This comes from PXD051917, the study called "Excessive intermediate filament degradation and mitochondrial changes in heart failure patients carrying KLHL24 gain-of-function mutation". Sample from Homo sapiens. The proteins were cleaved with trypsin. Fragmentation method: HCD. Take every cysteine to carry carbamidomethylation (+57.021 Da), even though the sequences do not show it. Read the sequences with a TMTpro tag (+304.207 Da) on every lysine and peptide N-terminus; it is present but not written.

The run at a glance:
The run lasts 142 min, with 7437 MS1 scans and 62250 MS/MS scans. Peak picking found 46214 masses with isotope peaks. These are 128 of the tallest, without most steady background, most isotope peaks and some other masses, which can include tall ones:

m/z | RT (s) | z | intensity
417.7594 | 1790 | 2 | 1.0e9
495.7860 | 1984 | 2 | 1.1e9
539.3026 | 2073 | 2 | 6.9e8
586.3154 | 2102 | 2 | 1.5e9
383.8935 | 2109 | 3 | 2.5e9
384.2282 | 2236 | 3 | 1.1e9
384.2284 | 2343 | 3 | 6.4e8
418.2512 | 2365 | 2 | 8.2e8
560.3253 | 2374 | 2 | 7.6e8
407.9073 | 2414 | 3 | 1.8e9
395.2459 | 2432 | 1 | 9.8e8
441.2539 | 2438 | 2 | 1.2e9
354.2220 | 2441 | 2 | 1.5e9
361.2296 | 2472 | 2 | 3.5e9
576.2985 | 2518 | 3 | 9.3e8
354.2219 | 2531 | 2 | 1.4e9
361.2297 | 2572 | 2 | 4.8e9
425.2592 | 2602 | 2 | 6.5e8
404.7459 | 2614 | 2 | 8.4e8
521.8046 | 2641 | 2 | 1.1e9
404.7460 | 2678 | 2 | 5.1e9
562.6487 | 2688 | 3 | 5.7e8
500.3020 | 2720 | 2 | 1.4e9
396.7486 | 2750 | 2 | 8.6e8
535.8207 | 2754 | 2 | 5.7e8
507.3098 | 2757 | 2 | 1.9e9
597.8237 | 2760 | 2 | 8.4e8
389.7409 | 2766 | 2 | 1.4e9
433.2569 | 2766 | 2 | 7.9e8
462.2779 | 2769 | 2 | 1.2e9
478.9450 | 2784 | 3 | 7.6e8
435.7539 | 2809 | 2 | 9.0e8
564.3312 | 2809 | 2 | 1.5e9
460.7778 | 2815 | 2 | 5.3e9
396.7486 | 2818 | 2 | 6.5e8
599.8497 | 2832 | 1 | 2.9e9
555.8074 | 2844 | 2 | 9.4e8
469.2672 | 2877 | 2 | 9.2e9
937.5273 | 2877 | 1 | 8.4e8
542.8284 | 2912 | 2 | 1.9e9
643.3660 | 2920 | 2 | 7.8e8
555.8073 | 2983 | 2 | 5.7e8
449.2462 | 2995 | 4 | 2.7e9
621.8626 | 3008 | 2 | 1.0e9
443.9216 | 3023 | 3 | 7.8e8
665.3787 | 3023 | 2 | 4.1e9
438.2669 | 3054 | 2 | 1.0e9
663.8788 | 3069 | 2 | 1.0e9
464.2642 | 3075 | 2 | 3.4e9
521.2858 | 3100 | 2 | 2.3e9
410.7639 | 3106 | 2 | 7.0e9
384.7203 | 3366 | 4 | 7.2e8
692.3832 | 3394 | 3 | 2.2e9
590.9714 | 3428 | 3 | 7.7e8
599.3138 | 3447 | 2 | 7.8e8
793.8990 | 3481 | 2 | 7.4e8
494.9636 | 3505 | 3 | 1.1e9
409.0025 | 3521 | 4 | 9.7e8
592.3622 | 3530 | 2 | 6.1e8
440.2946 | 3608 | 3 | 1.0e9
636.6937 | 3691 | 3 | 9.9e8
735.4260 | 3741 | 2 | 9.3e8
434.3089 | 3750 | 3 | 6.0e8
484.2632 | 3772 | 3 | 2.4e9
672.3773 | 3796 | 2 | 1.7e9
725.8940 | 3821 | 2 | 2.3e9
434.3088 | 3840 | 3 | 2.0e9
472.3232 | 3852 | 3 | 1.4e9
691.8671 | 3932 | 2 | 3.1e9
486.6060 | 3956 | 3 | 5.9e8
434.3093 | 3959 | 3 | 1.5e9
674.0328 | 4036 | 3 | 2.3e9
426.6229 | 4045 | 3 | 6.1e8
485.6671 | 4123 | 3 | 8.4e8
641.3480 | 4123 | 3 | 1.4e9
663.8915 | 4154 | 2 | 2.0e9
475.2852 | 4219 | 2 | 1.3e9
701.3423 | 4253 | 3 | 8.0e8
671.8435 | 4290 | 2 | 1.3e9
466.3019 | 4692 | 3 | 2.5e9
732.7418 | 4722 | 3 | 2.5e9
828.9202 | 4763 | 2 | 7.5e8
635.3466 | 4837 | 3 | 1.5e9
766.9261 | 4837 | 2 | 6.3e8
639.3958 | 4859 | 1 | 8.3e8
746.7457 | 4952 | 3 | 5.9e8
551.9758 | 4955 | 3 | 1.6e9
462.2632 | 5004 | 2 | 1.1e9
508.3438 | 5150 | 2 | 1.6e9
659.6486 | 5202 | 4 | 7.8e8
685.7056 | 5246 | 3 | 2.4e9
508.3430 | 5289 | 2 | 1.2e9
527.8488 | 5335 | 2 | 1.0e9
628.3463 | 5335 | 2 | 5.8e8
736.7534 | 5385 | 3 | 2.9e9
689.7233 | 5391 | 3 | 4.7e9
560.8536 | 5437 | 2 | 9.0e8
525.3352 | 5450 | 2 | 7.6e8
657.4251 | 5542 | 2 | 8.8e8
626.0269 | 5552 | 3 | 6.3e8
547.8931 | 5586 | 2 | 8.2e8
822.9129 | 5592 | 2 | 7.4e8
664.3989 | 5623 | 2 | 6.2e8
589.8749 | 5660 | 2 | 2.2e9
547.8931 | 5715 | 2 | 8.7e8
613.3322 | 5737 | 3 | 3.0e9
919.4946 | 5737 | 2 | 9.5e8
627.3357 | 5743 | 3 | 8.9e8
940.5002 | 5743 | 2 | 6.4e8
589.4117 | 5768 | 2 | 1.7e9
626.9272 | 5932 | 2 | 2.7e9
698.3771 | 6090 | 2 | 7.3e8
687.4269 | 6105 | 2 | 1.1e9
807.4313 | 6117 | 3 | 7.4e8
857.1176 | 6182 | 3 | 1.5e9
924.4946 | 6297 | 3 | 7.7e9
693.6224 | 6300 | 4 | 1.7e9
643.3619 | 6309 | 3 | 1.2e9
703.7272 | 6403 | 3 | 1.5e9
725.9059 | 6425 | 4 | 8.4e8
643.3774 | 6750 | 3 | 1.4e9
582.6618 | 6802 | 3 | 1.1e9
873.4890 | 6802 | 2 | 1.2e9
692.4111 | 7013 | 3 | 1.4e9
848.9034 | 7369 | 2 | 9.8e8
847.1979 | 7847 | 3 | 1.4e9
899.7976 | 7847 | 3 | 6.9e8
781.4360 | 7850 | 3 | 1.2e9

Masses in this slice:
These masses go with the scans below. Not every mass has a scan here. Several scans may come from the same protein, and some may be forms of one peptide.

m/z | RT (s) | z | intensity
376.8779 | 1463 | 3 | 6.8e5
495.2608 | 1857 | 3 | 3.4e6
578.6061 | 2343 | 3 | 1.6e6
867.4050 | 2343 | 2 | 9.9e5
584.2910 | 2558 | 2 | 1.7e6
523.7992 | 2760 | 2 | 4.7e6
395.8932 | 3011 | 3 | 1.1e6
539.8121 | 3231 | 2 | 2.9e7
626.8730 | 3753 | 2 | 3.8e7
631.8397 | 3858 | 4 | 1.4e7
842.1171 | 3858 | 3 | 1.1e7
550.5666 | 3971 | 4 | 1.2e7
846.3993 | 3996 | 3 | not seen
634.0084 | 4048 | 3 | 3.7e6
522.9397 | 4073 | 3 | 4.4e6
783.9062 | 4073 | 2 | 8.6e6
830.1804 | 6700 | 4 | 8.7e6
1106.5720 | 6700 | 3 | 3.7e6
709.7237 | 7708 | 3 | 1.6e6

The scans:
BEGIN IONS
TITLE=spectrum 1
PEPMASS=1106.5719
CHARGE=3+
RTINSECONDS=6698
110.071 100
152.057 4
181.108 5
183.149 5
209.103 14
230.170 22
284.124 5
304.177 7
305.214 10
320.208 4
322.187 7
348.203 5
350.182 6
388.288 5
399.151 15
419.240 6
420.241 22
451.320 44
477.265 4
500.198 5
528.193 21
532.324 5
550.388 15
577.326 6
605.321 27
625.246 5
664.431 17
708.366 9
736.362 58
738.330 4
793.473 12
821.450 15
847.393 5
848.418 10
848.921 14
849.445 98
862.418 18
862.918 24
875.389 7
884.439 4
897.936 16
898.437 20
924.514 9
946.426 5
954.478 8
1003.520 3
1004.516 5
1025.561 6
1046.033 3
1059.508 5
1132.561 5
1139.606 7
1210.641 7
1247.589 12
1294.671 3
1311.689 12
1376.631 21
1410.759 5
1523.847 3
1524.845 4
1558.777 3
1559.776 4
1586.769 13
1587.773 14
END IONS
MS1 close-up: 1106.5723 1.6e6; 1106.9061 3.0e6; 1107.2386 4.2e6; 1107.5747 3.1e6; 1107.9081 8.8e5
Peak identities:
* 110.071 = immonium H
* 181.108 = int(HA-CO)
* 209.103 = int(HA)
* 284.124 = int(PGE)
* 305.214 = cleaved tag
* 322.187 = int(LHA)
* 348.203 = int(PLH)
* 399.151 = int(PGED)
* 419.240 = int(PLHA)
* 420.241 = b1
* 451.320 = y1
* 477.265 = b2
* 528.193 = int(PGEDE)
* 532.324 = int(PLHAL)
* 550.388 = y2
* 577.326 = a3
* 605.321 = b3
* 625.246 = int(PGEDEP)
* 664.431 = y3
* 708.366 = a4
* 736.362 = b4
* 793.473 = y4
* 821.450 = a5
* 849.445 = b5
* 862.418 = b13^2
* 862.918 = b13^2 iso1
* 897.936 = b14^2
* 898.437 = b14^2 iso1
* 924.514 = y5
* 954.478 = b15^2
* 1003.520 = b7
* 1025.561 = y6
* 1132.561 = b8
* 1139.606 = y7
* 1210.641 = y8
* 1247.589 = b9
* 1294.671 = y9-NH3
* 1311.689 = y9
* 1376.631 = b10
* 1410.759 = y10
* 1523.847 = y11
* 1524.845 = y11 iso1
* 1558.777 = a12
* 1559.776 = a12 iso1
* 1586.769 = b12
* 1587.773 = b12 iso1
Proposed sequence: DGQMLPGEDEPLHALVTANTMENVK
Estimated probability: 99%

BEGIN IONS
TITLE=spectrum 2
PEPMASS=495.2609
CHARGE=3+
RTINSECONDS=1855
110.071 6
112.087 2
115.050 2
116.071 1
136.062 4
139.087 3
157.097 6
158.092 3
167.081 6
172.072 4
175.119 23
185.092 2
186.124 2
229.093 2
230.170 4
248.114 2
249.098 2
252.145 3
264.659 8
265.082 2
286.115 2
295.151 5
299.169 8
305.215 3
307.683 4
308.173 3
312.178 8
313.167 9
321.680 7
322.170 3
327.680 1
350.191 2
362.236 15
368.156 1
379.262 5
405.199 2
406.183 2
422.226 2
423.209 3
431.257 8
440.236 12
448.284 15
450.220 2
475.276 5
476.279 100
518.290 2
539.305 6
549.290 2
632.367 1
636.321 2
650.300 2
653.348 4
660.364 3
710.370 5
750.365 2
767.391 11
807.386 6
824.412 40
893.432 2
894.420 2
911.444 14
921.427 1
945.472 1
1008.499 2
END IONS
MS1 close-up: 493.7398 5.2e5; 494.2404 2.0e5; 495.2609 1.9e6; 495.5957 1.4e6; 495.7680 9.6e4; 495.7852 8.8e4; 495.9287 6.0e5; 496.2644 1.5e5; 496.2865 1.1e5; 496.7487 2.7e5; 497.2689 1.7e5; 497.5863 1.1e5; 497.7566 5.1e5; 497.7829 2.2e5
Peak identities:
* 110.071 = immonium H
* 112.087 = immonium R-NH3
* 115.050 = int(GG)
* 157.097 = int(PS-CO)
* 158.092 = y1-NH3
* 167.081 = int(PS-H2O)
* 172.072 = int(GN)
* 175.119 = y1
* 185.092 = int(PS)
* 229.093 = int(GGN)
* 286.115 = int(GGGN)
* 295.151 = y2-NH3
* 305.215 = cleaved tag
* 312.178 = y2
* 362.236 = b1
* 422.226 = y3-H2O
* 423.209 = y3-NH3
* 440.236 = y3
* 448.284 = a2
* 476.279 = b2
* 539.305 = y4
* 632.367 = a4
* 636.321 = y5-NH3
* 653.348 = y5
* 660.364 = b4
* 710.370 = y6
* 750.365 = y7-NH3
* 767.391 = y7
* 807.386 = y8-NH3
* 824.412 = y8
* 893.432 = y9-H2O
* 894.420 = y9-NH3
* 911.444 = y9
* 945.472 = b8
* 1008.499 = y10
Proposed sequence: GNPSGGGNVQHR
Estimated probability: 99%

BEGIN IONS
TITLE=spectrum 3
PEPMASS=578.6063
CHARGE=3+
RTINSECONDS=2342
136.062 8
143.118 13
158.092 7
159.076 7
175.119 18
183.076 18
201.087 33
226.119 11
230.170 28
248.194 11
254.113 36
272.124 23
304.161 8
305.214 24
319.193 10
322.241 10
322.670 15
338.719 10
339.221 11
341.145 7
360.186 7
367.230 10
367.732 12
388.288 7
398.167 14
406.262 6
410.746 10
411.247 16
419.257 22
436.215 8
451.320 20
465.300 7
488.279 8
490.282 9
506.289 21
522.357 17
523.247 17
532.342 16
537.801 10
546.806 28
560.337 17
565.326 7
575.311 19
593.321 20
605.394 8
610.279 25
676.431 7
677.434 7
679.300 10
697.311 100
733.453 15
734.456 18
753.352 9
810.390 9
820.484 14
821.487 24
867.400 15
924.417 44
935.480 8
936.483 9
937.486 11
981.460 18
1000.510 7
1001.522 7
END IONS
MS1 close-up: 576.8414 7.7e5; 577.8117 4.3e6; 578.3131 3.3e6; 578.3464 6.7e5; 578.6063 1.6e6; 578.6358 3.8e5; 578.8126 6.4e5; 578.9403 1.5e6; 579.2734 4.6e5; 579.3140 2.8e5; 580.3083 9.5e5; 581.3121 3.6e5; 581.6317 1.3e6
Peak identities:
* 158.092 = y1-NH3
* 175.119 = y1
* 305.214 = cleaved tag
* 419.257 = b1
* 436.215 = y4
* 488.279 = b2-H2O
* 506.289 = b2
* 523.247 = y5
* 565.326 = a3
* 575.311 = b3-H2O
* 593.321 = b3
* 610.279 = y6
* 679.300 = y7-H2O
* 697.311 = y7
* 753.352 = b4
* 810.390 = y8
* 867.400 = b6
* 924.417 = b7
* 981.460 = y11
Proposed sequence: NSSCGGGISSSSSSR
Estimated probability: 99%

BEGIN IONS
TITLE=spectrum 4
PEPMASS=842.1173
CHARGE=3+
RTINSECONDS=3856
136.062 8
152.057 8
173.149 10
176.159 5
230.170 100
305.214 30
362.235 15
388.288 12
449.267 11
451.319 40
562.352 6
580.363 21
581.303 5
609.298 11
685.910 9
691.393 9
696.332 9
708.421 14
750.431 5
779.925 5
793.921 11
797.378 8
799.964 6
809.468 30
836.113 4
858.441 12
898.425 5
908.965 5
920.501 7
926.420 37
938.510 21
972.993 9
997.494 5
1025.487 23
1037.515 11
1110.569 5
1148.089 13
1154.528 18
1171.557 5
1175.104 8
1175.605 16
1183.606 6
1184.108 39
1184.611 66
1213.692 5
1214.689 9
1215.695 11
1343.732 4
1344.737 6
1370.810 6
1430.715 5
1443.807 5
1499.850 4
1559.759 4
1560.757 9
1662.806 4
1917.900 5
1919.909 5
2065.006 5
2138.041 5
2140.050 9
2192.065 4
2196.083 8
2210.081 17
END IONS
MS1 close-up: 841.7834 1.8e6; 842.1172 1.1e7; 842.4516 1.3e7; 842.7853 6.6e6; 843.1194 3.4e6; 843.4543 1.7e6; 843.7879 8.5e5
Peak identities:
* 305.214 = cleaved tag
* 362.235 = b1
* 449.267 = b2
* 451.319 = y1
* 562.352 = y2-H2O
* 580.363 = y2
* 581.303 = a3
* 609.298 = b3
* 685.910 = y6^2
* 691.393 = y3-NH3
* 696.332 = b4
* 708.421 = y3
* 750.431 = y7^2
* 793.921 = b9^2
* 797.378 = b5
* 799.964 = y8^2
* 809.468 = y4
* 836.113 = prec-H2O^3
* 858.441 = b10^2
* 898.425 = a6
* 908.965 = b11^2
* 920.501 = y5-H2O
* 926.420 = b6
* 938.510 = y5
* 972.993 = b12^2
* 997.494 = a7
* 1025.487 = b7
* 1037.515 = b13^2
* 1154.528 = b8
* 1370.810 = y6
* 1499.850 = y7
Proposed sequence: GSCSTEVEKETQEK
Estimated probability: 99%

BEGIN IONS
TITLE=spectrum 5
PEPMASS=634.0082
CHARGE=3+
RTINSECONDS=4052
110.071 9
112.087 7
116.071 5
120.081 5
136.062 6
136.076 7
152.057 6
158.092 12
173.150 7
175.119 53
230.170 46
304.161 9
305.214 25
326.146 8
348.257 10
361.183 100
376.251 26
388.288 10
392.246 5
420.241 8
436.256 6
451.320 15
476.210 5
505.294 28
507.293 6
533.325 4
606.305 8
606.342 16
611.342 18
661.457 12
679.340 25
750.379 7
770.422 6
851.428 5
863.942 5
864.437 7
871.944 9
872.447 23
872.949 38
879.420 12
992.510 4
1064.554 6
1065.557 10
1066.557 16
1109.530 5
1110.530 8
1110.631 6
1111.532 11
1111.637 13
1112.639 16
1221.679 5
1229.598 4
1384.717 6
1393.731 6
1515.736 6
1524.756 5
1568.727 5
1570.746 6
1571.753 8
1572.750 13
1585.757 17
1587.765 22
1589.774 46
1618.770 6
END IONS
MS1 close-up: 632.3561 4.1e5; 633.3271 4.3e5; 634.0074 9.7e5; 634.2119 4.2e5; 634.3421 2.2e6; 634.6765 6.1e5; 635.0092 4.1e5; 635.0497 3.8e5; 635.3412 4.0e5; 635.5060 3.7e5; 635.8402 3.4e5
Peak identities:
* 112.087 = immonium R-NH3
* 158.092 = y1-NH3
* 175.119 = y1
* 304.161 = y2
* 305.214 = cleaved tag
* 348.257 = a1
* 361.183 = y3
* 376.251 = b1
* 476.210 = y4
* 507.293 = b2
* 611.342 = y8^2
* 679.340 = b4
* 750.379 = b5
* 770.422 = b9^2
* 851.428 = a6
* 879.420 = b6
* 992.510 = b7
* 1221.679 = y8
* 1393.731 = y10
* 1524.756 = y11
Proposed sequence: AMGDAEIKDGER
Estimated probability: 99%

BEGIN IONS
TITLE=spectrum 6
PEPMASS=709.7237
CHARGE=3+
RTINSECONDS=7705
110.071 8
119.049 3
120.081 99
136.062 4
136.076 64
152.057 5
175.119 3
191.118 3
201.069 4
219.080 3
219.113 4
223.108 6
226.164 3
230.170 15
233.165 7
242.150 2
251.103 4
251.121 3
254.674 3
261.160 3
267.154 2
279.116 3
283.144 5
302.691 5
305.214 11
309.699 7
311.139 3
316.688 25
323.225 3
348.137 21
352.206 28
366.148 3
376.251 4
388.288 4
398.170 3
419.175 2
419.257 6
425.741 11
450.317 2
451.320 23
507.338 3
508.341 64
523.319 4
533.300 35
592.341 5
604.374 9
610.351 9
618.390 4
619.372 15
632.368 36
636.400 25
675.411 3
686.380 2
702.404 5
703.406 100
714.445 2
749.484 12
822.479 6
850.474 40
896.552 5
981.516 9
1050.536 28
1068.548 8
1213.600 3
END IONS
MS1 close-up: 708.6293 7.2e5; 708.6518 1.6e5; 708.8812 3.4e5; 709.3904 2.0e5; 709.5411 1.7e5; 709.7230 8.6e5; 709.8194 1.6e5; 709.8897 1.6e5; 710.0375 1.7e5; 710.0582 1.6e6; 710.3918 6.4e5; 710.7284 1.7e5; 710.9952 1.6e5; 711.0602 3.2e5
Peak identities:
* 120.081 = immonium F
* 136.076 = immonium Y
* 191.118 = int(AF-CO)
* 201.069 = int(MS-H2O)
* 219.080 = int(MS)
* 219.113 = int(AF)
* 223.108 = int(SY-CO)
* 226.164 = y1^2
* 233.165 = int(FL-CO)
* 242.150 = int(LQ)
* 251.103 = int(SY)
* 251.121 = int(FM-CO)
* 254.674 = y2^2
* 261.160 = int(FL)
* 279.116 = int(FM)
* 283.144 = int(YF-CO)
* 305.214 = cleaved tag
* 311.139 = int(YF)
* 348.137 = int(FMS-H2O)
* 366.148 = int(FMS)
* 398.170 = int(SYF)
* 419.257 = b1
* 451.320 = y1
* 508.341 = y2
* 533.300 = b2
* 604.374 = a3
* 618.390 = y3-H2O
* 619.372 = y3-NH3
* 632.368 = b3
* 636.400 = y3
* 675.411 = a4
* 686.380 = b4-NH3
* 703.406 = b4
* 749.484 = y4
* 822.479 = a5
* 850.474 = b5
* 896.552 = y5
* 981.516 = b6
* 1050.536 = b7-H2O
* 1068.548 = b7
* 1213.600 = b8-H2O
Proposed sequence: NNVAFMSYFLQGK
Estimated probability: 99%

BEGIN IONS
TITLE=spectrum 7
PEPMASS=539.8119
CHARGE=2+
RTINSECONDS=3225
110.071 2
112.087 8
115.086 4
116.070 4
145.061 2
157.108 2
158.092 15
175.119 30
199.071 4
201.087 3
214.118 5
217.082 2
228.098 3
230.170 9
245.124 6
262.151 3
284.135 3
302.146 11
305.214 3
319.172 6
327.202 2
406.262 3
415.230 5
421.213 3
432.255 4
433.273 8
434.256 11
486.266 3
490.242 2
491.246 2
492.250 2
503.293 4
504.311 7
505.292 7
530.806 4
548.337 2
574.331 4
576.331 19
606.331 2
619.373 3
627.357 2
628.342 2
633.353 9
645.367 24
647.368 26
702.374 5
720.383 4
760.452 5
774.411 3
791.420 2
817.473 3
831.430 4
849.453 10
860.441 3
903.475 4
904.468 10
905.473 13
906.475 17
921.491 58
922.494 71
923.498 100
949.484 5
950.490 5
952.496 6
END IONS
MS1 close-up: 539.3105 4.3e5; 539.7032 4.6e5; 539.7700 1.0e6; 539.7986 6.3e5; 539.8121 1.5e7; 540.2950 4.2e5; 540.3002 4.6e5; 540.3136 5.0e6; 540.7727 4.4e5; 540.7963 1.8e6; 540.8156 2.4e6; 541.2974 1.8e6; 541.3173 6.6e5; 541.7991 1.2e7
Peak identities:
* 112.087 = immonium R-NH3
* 157.108 = y1-H2O
* 158.092 = y1-NH3
* 175.119 = y1
* 214.118 = int(AAA)
* 245.124 = y2-NH3
* 262.151 = y2
* 302.146 = y3-NH3
* 305.214 = cleaved tag
* 319.172 = y3
* 327.202 = int(AAAL)
* 406.262 = a1
* 415.230 = y4-NH3
* 432.255 = y4
* 434.256 = b1
* 486.266 = y5-NH3
* 503.293 = y5
* 505.292 = b2
* 530.806 = prec-H2O^2
* 548.337 = a3
* 574.331 = y6
* 576.331 = b3
* 619.373 = a4
* 627.357 = y7-H2O
* 628.342 = y7-NH3
* 645.367 = y7
* 647.368 = b4
* 760.452 = b5
* 817.473 = b6
Proposed sequence: EAAALGSR
Estimated probability: 99%

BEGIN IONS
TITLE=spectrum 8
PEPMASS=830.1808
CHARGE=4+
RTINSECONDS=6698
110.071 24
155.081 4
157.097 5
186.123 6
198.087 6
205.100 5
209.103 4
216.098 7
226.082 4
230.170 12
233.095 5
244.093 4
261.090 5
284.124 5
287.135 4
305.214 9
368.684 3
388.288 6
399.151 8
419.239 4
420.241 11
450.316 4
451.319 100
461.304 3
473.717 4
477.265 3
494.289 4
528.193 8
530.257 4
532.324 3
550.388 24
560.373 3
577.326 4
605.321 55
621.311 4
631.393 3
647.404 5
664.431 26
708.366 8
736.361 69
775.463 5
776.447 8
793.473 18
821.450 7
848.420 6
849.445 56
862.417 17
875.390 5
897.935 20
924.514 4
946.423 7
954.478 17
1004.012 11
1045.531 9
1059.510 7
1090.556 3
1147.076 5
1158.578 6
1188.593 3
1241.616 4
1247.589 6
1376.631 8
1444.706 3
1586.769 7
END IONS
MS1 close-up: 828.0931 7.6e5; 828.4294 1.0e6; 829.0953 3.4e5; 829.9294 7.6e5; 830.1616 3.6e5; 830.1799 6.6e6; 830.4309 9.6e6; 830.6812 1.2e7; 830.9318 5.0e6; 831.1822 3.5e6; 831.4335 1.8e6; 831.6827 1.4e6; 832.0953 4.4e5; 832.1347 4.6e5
The same neutral mass as scan 1, in a different charge state and at about the same time. Shared peaks include scan 1's b13^2, b14^2, b15^2, y1, y2, y3, y4 and y5.
Peak identities:
* 110.071 = immonium H
* 155.081 = int(PG)
* 198.087 = int(NT-H2O)
* 205.100 = int(TM-CO)
* 209.103 = int(HA)
* 216.098 = int(NT)
* 226.082 = int(EN-H2O)
* 233.095 = int(TM)
* 244.093 = int(EN)
* 261.090 = int(ME)
* 284.124 = int(PGE)
* 287.135 = int(TAN)
* 305.214 = cleaved tag
* 399.151 = int(PGED)
* 419.239 = int(PLHA)
* 420.241 = b1
* 451.319 = y1
* 477.265 = b2
* 528.193 = int(PGEDE)
* 532.324 = int(PLHAL)
* 550.388 = y2
* 577.326 = a3
* 605.321 = b3
* 631.393 = int(PLHALV)
* 647.404 = y3-NH3
* 664.431 = y3
* 708.366 = a4
* 736.361 = b4
* 775.463 = y4-H2O
* 776.447 = y4-NH3
* 793.473 = y4
* 821.450 = a5
* 849.445 = b5
* 862.417 = b13^2
* 897.935 = b14^2
* 924.514 = y5
* 954.478 = b15^2
* 1004.012 = b16^2
* 1045.531 = b17-H2O^2
* 1147.076 = b19^2
* 1188.593 = b20-H2O^2
* 1247.589 = b9
* 1376.631 = b10
* 1586.769 = b12
Proposed sequence: DGQMLPGEDEPLHALVTANTMENVK
Estimated probability: 99%

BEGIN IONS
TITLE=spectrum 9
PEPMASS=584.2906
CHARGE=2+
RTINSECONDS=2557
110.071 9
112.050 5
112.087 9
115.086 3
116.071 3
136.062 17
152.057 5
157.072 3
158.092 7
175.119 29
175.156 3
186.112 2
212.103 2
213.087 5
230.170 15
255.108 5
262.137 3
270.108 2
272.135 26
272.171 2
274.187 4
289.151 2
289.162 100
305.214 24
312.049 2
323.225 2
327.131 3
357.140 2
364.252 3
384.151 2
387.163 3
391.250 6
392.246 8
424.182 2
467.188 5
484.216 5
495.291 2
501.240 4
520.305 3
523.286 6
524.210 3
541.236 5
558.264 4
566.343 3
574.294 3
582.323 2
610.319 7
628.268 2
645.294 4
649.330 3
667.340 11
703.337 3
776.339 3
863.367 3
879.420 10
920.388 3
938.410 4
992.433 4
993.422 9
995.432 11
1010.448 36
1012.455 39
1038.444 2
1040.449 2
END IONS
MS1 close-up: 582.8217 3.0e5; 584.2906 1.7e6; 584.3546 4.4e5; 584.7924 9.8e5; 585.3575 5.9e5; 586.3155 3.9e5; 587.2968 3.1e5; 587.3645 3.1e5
Peak identities:
* 112.087 = immonium R-NH3
* 158.092 = y1-NH3
* 175.119 = y1
* 213.087 = int(PD)
* 270.108 = int(GPD)
* 272.135 = y2-NH3
* 289.162 = y2
* 305.214 = cleaved tag
* 327.131 = int(PDN)
* 357.140 = int(SGPD)
* 364.252 = a1
* 384.151 = int(GPDN)
* 387.163 = y3-NH3
* 392.246 = b1
* 484.216 = y4-NH3
* 495.291 = a2
* 501.240 = y4
* 523.286 = b2
* 541.236 = y5-NH3
* 558.264 = y5
* 582.323 = a3
* 610.319 = b3
* 628.268 = y6-NH3
* 645.294 = y6
* 649.330 = b4-H2O
* 667.340 = b4
* 776.339 = y7
* 879.420 = b6
Proposed sequence: SMSGPDNR
Estimated probability: 99%

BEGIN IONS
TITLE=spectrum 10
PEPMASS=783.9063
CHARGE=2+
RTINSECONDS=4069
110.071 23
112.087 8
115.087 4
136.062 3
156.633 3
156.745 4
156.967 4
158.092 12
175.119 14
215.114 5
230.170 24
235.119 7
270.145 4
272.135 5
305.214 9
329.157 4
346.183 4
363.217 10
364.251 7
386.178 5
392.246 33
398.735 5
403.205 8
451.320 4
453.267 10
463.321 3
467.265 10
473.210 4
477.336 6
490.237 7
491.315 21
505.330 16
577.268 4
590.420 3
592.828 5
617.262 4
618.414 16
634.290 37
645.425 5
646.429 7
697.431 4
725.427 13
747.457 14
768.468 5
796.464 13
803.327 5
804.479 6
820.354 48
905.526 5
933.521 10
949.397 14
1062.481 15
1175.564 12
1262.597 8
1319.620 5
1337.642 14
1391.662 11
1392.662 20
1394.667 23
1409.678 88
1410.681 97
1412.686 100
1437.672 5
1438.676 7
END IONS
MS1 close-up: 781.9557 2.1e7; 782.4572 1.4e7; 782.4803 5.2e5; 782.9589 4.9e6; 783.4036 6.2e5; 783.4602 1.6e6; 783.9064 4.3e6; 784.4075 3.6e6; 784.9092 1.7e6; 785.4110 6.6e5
Peak identities:
* 112.087 = immonium R-NH3
* 158.092 = y1-NH3
* 175.119 = y1
* 215.114 = y2-NH3
* 272.135 = y3-NH3
* 305.214 = cleaved tag
* 329.157 = y4-NH3
* 346.183 = y4
* 364.251 = a1
* 386.178 = y5-NH3
* 392.246 = b1
* 403.205 = y5
* 473.210 = y6-NH3
* 477.336 = a2
* 490.237 = y6
* 505.330 = b2
* 577.268 = y7
* 590.420 = a3
* 617.262 = y8-NH3
* 618.414 = b3
* 634.290 = y8
* 747.457 = b4
* 803.327 = y10-NH3
* 804.479 = b5
* 820.354 = y10
* 905.526 = a6
* 933.521 = b6
* 949.397 = y11
* 1062.481 = y12
* 1175.564 = y13
Proposed sequence: SLLEGEGSSGGGGR
Estimated probability: 99%

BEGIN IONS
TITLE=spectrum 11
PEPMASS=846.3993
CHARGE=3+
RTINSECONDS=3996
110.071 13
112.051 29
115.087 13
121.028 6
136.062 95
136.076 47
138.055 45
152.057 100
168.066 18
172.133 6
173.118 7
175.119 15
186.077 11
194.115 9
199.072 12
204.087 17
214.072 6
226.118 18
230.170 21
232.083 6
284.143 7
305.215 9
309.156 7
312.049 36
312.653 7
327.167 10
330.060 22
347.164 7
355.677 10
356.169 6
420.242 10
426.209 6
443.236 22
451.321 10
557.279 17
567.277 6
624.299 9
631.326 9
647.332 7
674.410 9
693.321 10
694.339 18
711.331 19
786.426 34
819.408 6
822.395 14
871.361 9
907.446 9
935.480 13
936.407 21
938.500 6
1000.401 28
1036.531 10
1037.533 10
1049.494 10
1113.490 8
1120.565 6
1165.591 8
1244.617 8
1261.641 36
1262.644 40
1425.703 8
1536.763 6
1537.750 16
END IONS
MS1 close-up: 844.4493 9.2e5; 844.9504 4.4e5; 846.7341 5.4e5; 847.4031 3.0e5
Peak identities:
* 110.071 = immonium H
* 136.076 = immonium Y
* 175.119 = y1
* 305.215 = cleaved tag
* 309.156 = int(PQT-H2O)
* 327.167 = int(PQT)
* 420.242 = b1
* 426.209 = y4-NH3
* 443.236 = y4
* 557.279 = y5
* 567.277 = b2
* 624.299 = b3
* 631.326 = y11^2
* 647.332 = b4-CH4SO
* 693.321 = b4-H2O
* 694.339 = y6
* 711.331 = b4
* 822.395 = y7
* 871.361 = b5
* 935.480 = y8
* 936.407 = b6-CH4SO
* 1000.401 = b6
* 1036.531 = y9
* 1037.533 = y9 iso1
* 1049.494 = b7-CH4SO
* 1113.490 = b7
* 1244.617 = y11-NH3
* 1261.641 = y11
* 1262.644 = y11 iso1
Proposed sequence: DM[Oxidation]GSCEIYPQTIQHNPNGR
Estimated probability: 99%

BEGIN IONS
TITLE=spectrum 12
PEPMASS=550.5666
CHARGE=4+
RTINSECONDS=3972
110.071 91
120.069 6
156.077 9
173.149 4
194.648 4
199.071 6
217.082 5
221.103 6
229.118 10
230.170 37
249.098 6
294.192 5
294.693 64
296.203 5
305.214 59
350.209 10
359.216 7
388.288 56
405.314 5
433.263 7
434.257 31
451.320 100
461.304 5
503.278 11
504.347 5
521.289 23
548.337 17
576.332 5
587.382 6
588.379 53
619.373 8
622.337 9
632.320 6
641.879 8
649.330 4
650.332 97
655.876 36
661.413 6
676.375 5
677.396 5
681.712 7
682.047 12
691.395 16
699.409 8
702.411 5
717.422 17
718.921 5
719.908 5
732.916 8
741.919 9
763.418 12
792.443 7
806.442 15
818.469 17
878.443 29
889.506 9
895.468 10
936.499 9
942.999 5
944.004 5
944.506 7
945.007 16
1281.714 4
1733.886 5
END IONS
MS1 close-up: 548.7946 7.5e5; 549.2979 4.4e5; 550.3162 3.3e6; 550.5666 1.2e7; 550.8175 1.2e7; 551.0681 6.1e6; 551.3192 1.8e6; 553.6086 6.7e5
Peak identities:
* 110.071 = immonium H
* 199.071 = int(SE-H2O)
* 217.082 = int(SE)
* 229.118 = int(ID)
* 294.693 = y2^2
* 305.214 = cleaved tag
* 350.209 = y3-H2O^2
* 359.216 = y3^2
* 434.257 = b1
* 451.320 = y1
* 503.278 = b2-H2O
* 504.347 = int(KA)
* 521.289 = b2
* 548.337 = int(DK)
* 588.379 = y2
* 619.373 = int(DKA)
* 622.337 = a3
* 632.320 = b3-H2O
* 650.332 = b3
* 655.876 = b6^2
* 661.413 = y6^2
* 691.395 = b7^2
* 699.409 = y3-H2O
* 717.422 = y3
* 718.921 = y7^2
* 732.916 = b8-H2O^2
* 741.919 = b8^2
* 763.418 = b4
* 806.442 = b9^2
* 818.469 = y4
* 878.443 = b5
* 889.506 = y5
Proposed sequence: ESEIDKATEHK
Estimated probability: 99%

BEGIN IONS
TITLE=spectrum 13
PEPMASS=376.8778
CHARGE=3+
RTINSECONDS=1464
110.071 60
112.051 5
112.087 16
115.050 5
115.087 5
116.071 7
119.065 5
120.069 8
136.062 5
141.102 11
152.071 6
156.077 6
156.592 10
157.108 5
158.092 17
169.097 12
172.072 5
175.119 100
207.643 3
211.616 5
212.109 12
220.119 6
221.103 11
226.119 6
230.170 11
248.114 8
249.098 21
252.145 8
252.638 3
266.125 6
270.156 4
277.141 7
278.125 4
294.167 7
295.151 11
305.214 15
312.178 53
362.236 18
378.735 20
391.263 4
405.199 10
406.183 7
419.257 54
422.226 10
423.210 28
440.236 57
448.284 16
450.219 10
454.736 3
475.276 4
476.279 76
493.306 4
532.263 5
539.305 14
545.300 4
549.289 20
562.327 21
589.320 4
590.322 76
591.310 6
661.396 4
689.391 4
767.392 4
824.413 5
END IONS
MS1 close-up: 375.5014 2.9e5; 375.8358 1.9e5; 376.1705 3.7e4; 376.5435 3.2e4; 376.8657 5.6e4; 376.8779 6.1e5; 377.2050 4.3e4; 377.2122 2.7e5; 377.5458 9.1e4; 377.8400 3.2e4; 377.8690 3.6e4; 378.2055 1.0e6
Relative to scan 2, the neutral mass is about 355.15 Da lighter. Recurring here: scan 2's b1, y1, y2, y3, y4 and y7. Moved by the same mass: that scan's b8 to 590.322 (b4 here).
Peak identities:
* 110.071 = immonium H
* 112.087 = immonium R-NH3
* 115.050 = int(GG)
* 156.592 = y2^2
* 157.108 = y1-H2O
* 158.092 = y1-NH3
* 172.072 = int(GN)
* 175.119 = y1
* 212.109 = y3-NH3^2
* 266.125 = int(QH)
* 270.156 = y4^2
* 294.167 = y2-H2O
* 295.151 = y2-NH3
* 305.214 = cleaved tag
* 312.178 = y2
* 362.236 = b1
* 391.263 = a2
* 419.257 = b2
* 422.226 = y3-H2O
* 423.210 = y3-NH3
* 440.236 = y3
* 448.284 = a3
* 476.279 = b3
* 539.305 = y4
* 562.327 = a4
* 590.322 = b4
* 661.396 = a5
* 689.391 = b5
* 767.392 = y7
Proposed sequence: GGGNVQHR
Estimated probability: 99%

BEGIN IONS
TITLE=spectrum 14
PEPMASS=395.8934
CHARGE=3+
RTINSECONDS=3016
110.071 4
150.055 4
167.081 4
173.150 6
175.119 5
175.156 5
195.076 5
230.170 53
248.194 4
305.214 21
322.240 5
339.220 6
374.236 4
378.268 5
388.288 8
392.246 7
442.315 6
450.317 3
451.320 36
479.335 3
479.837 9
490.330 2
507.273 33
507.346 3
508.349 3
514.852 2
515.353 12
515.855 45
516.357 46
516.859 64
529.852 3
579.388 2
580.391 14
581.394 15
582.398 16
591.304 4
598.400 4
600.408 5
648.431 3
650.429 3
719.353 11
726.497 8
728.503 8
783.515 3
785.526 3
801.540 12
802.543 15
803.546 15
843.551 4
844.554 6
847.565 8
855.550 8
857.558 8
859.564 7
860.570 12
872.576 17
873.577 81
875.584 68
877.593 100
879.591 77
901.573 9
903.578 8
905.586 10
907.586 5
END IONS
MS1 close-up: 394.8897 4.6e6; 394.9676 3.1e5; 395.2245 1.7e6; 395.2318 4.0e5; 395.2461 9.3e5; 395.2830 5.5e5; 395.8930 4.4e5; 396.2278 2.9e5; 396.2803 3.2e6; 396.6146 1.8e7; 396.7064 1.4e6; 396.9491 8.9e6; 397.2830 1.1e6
Peak identities:
* 110.071 = immonium H
* 175.119 = y1
* 305.214 = cleaved tag
* 392.246 = a1
* 591.304 = b3
Proposed sequence: DGNIIHGR
Estimated probability: 75%
Also possible: something unlisted 25%

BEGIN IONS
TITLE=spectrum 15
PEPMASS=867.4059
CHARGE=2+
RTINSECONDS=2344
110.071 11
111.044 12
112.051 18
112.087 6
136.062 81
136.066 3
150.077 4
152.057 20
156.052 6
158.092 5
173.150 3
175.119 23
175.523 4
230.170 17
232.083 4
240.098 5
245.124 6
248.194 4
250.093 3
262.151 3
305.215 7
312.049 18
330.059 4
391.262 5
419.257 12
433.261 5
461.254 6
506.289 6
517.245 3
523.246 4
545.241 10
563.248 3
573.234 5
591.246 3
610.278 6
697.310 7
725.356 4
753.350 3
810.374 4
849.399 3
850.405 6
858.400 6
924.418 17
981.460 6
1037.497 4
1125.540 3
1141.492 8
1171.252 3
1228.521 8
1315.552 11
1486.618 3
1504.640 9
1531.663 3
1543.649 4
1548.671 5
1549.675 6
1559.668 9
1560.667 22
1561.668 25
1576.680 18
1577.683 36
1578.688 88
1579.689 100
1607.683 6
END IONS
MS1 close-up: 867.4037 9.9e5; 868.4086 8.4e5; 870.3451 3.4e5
Same neutral mass as scan 3, at another charge and at about the same time. Recurring here: scan 3's b2, b4, b7, y1, y5, y6, y7 and y11.
Peak identities:
* 112.087 = immonium R-NH3
* 158.092 = y1-NH3
* 175.119 = y1
* 245.124 = y2-NH3
* 262.151 = y2
* 305.215 = cleaved tag
* 391.262 = a1
* 419.257 = b1
* 506.289 = b2
* 523.246 = y5
* 610.278 = y6
* 697.310 = y7
* 725.356 = a4
* 753.350 = b4
* 810.374 = b5
* 858.400 = prec-H2O^2
* 924.418 = b7
* 981.460 = y11
* 1037.497 = b8
* 1141.492 = y12
* 1228.521 = y13
* 1315.552 = y14
Proposed sequence: NSSCGGGISSSSSSR
Estimated probability: 99%

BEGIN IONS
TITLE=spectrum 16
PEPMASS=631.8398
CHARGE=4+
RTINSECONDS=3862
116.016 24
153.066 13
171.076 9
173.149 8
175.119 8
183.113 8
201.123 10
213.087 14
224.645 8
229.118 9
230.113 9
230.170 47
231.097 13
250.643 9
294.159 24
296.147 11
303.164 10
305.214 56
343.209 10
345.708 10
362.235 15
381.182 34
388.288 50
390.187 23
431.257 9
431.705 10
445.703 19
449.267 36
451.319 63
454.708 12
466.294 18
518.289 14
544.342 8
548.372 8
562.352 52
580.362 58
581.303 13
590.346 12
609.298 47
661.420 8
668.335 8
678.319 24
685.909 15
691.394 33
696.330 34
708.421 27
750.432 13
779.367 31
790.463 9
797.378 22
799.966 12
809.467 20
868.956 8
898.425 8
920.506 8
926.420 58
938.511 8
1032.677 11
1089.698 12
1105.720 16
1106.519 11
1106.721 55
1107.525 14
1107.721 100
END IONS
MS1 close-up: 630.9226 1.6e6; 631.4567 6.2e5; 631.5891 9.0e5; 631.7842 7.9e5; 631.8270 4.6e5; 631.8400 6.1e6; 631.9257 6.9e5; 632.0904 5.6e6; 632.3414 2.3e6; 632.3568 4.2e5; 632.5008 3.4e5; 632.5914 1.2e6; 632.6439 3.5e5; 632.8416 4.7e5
The same neutral mass as scan 4, in a different charge state and at about the same time. Recurring here: that scan's y1, y2, y3, y4, y5, y6^2, y7^2 and y8^2.
Peak identities:
* 201.123 = int(EV-CO)
* 213.087 = int(TE-H2O)
* 229.118 = int(EV)
* 230.113 = int(TQ)
* 231.097 = int(TE)
* 305.214 = cleaved tag
* 345.708 = y3-H2O^2
* 362.235 = b1
* 431.257 = b2-H2O
* 449.267 = b2
* 451.319 = y1
* 562.352 = y2-H2O
* 580.362 = y2
* 581.303 = a3
* 609.298 = b3
* 661.420 = int(VEK)
* 668.335 = a4
* 678.319 = b4-H2O
* 685.909 = y6^2
* 691.394 = y3-NH3
* 696.330 = b4
* 708.421 = y3
* 750.432 = y7^2
* 779.367 = b5-H2O
* 790.463 = int(EVEK)
* 797.378 = b5
* 799.966 = y8^2
* 809.467 = y4
* 898.425 = a6
* 920.506 = y5-H2O
* 926.420 = b6
* 938.511 = y5
Proposed sequence: GSCSTEVEKETQEK
Estimated probability: 99%

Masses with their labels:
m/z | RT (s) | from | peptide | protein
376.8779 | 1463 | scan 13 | GGGNVQHR | EWSR1
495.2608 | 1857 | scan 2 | GNPSGGGNVQHR | EWSR1
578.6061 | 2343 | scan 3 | NSSCGGGISSSSSSR | OSBPL11
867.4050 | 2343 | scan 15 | NSSCGGGISSSSSSR | OSBPL11
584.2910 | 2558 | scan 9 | SMSGPDNR | EWSR1
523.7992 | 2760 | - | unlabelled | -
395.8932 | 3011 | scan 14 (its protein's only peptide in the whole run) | DGNIIHGR (uncertain) | MDM4, if the peptide is right (rests on one peptide)
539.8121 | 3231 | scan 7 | EAAALGSR | ATP6V1G1
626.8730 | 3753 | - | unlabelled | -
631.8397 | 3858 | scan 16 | GSCSTEVEKETQEK | ATP6V1G1
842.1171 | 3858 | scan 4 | GSCSTEVEKETQEK | ATP6V1G1
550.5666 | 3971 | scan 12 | ESEIDKATEHK | OSBPL11
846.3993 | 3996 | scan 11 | DM[Oxidation]GSCEIYPQTIQHNPNGR | COPB2
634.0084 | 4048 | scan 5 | AMGDAEIKDGER | COPB2
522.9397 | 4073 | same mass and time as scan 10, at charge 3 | SLLEGEGSSGGGGR | KRT10 (or a close relative)
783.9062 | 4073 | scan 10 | SLLEGEGSSGGGGR | KRT10 (or a close relative)
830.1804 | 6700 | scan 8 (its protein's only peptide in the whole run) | DGQMLPGEDEPLHALVTANTMENVK | SF1 (rests on one peptide)
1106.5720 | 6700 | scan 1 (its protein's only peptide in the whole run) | DGQMLPGEDEPLHALVTANTMENVK | SF1 (rests on one peptide)
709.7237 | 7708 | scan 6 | NNVAFMSYFLQGK | COPB2

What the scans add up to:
- Scans 2, 9 and 13: 3 peptides of RNA-binding protein EWS (EWSR1, Q01844). These scans cover residues 293-300 and 507-518 of its 656 residues.
- Scans 3, 12 and 15: 2 peptides of Oxysterol-binding protein-related protein 11 (OSBPL11, Q9BXB4). These scans cover residues 31-45 and 687-697 of its 747 residues.
- Scans 4, 7 and 16: 2 peptides of V-type proton ATPase subunit G 1 (ATP6V1G1, O75348). These scans cover residues 59-80 of its 118 residues.
- Scans 5, 6 and 11: 3 peptides of Coatomer subunit beta' (COPB2, P35606). These scans cover residues 329-340, 347-365 and 725-737 of its 906 residues.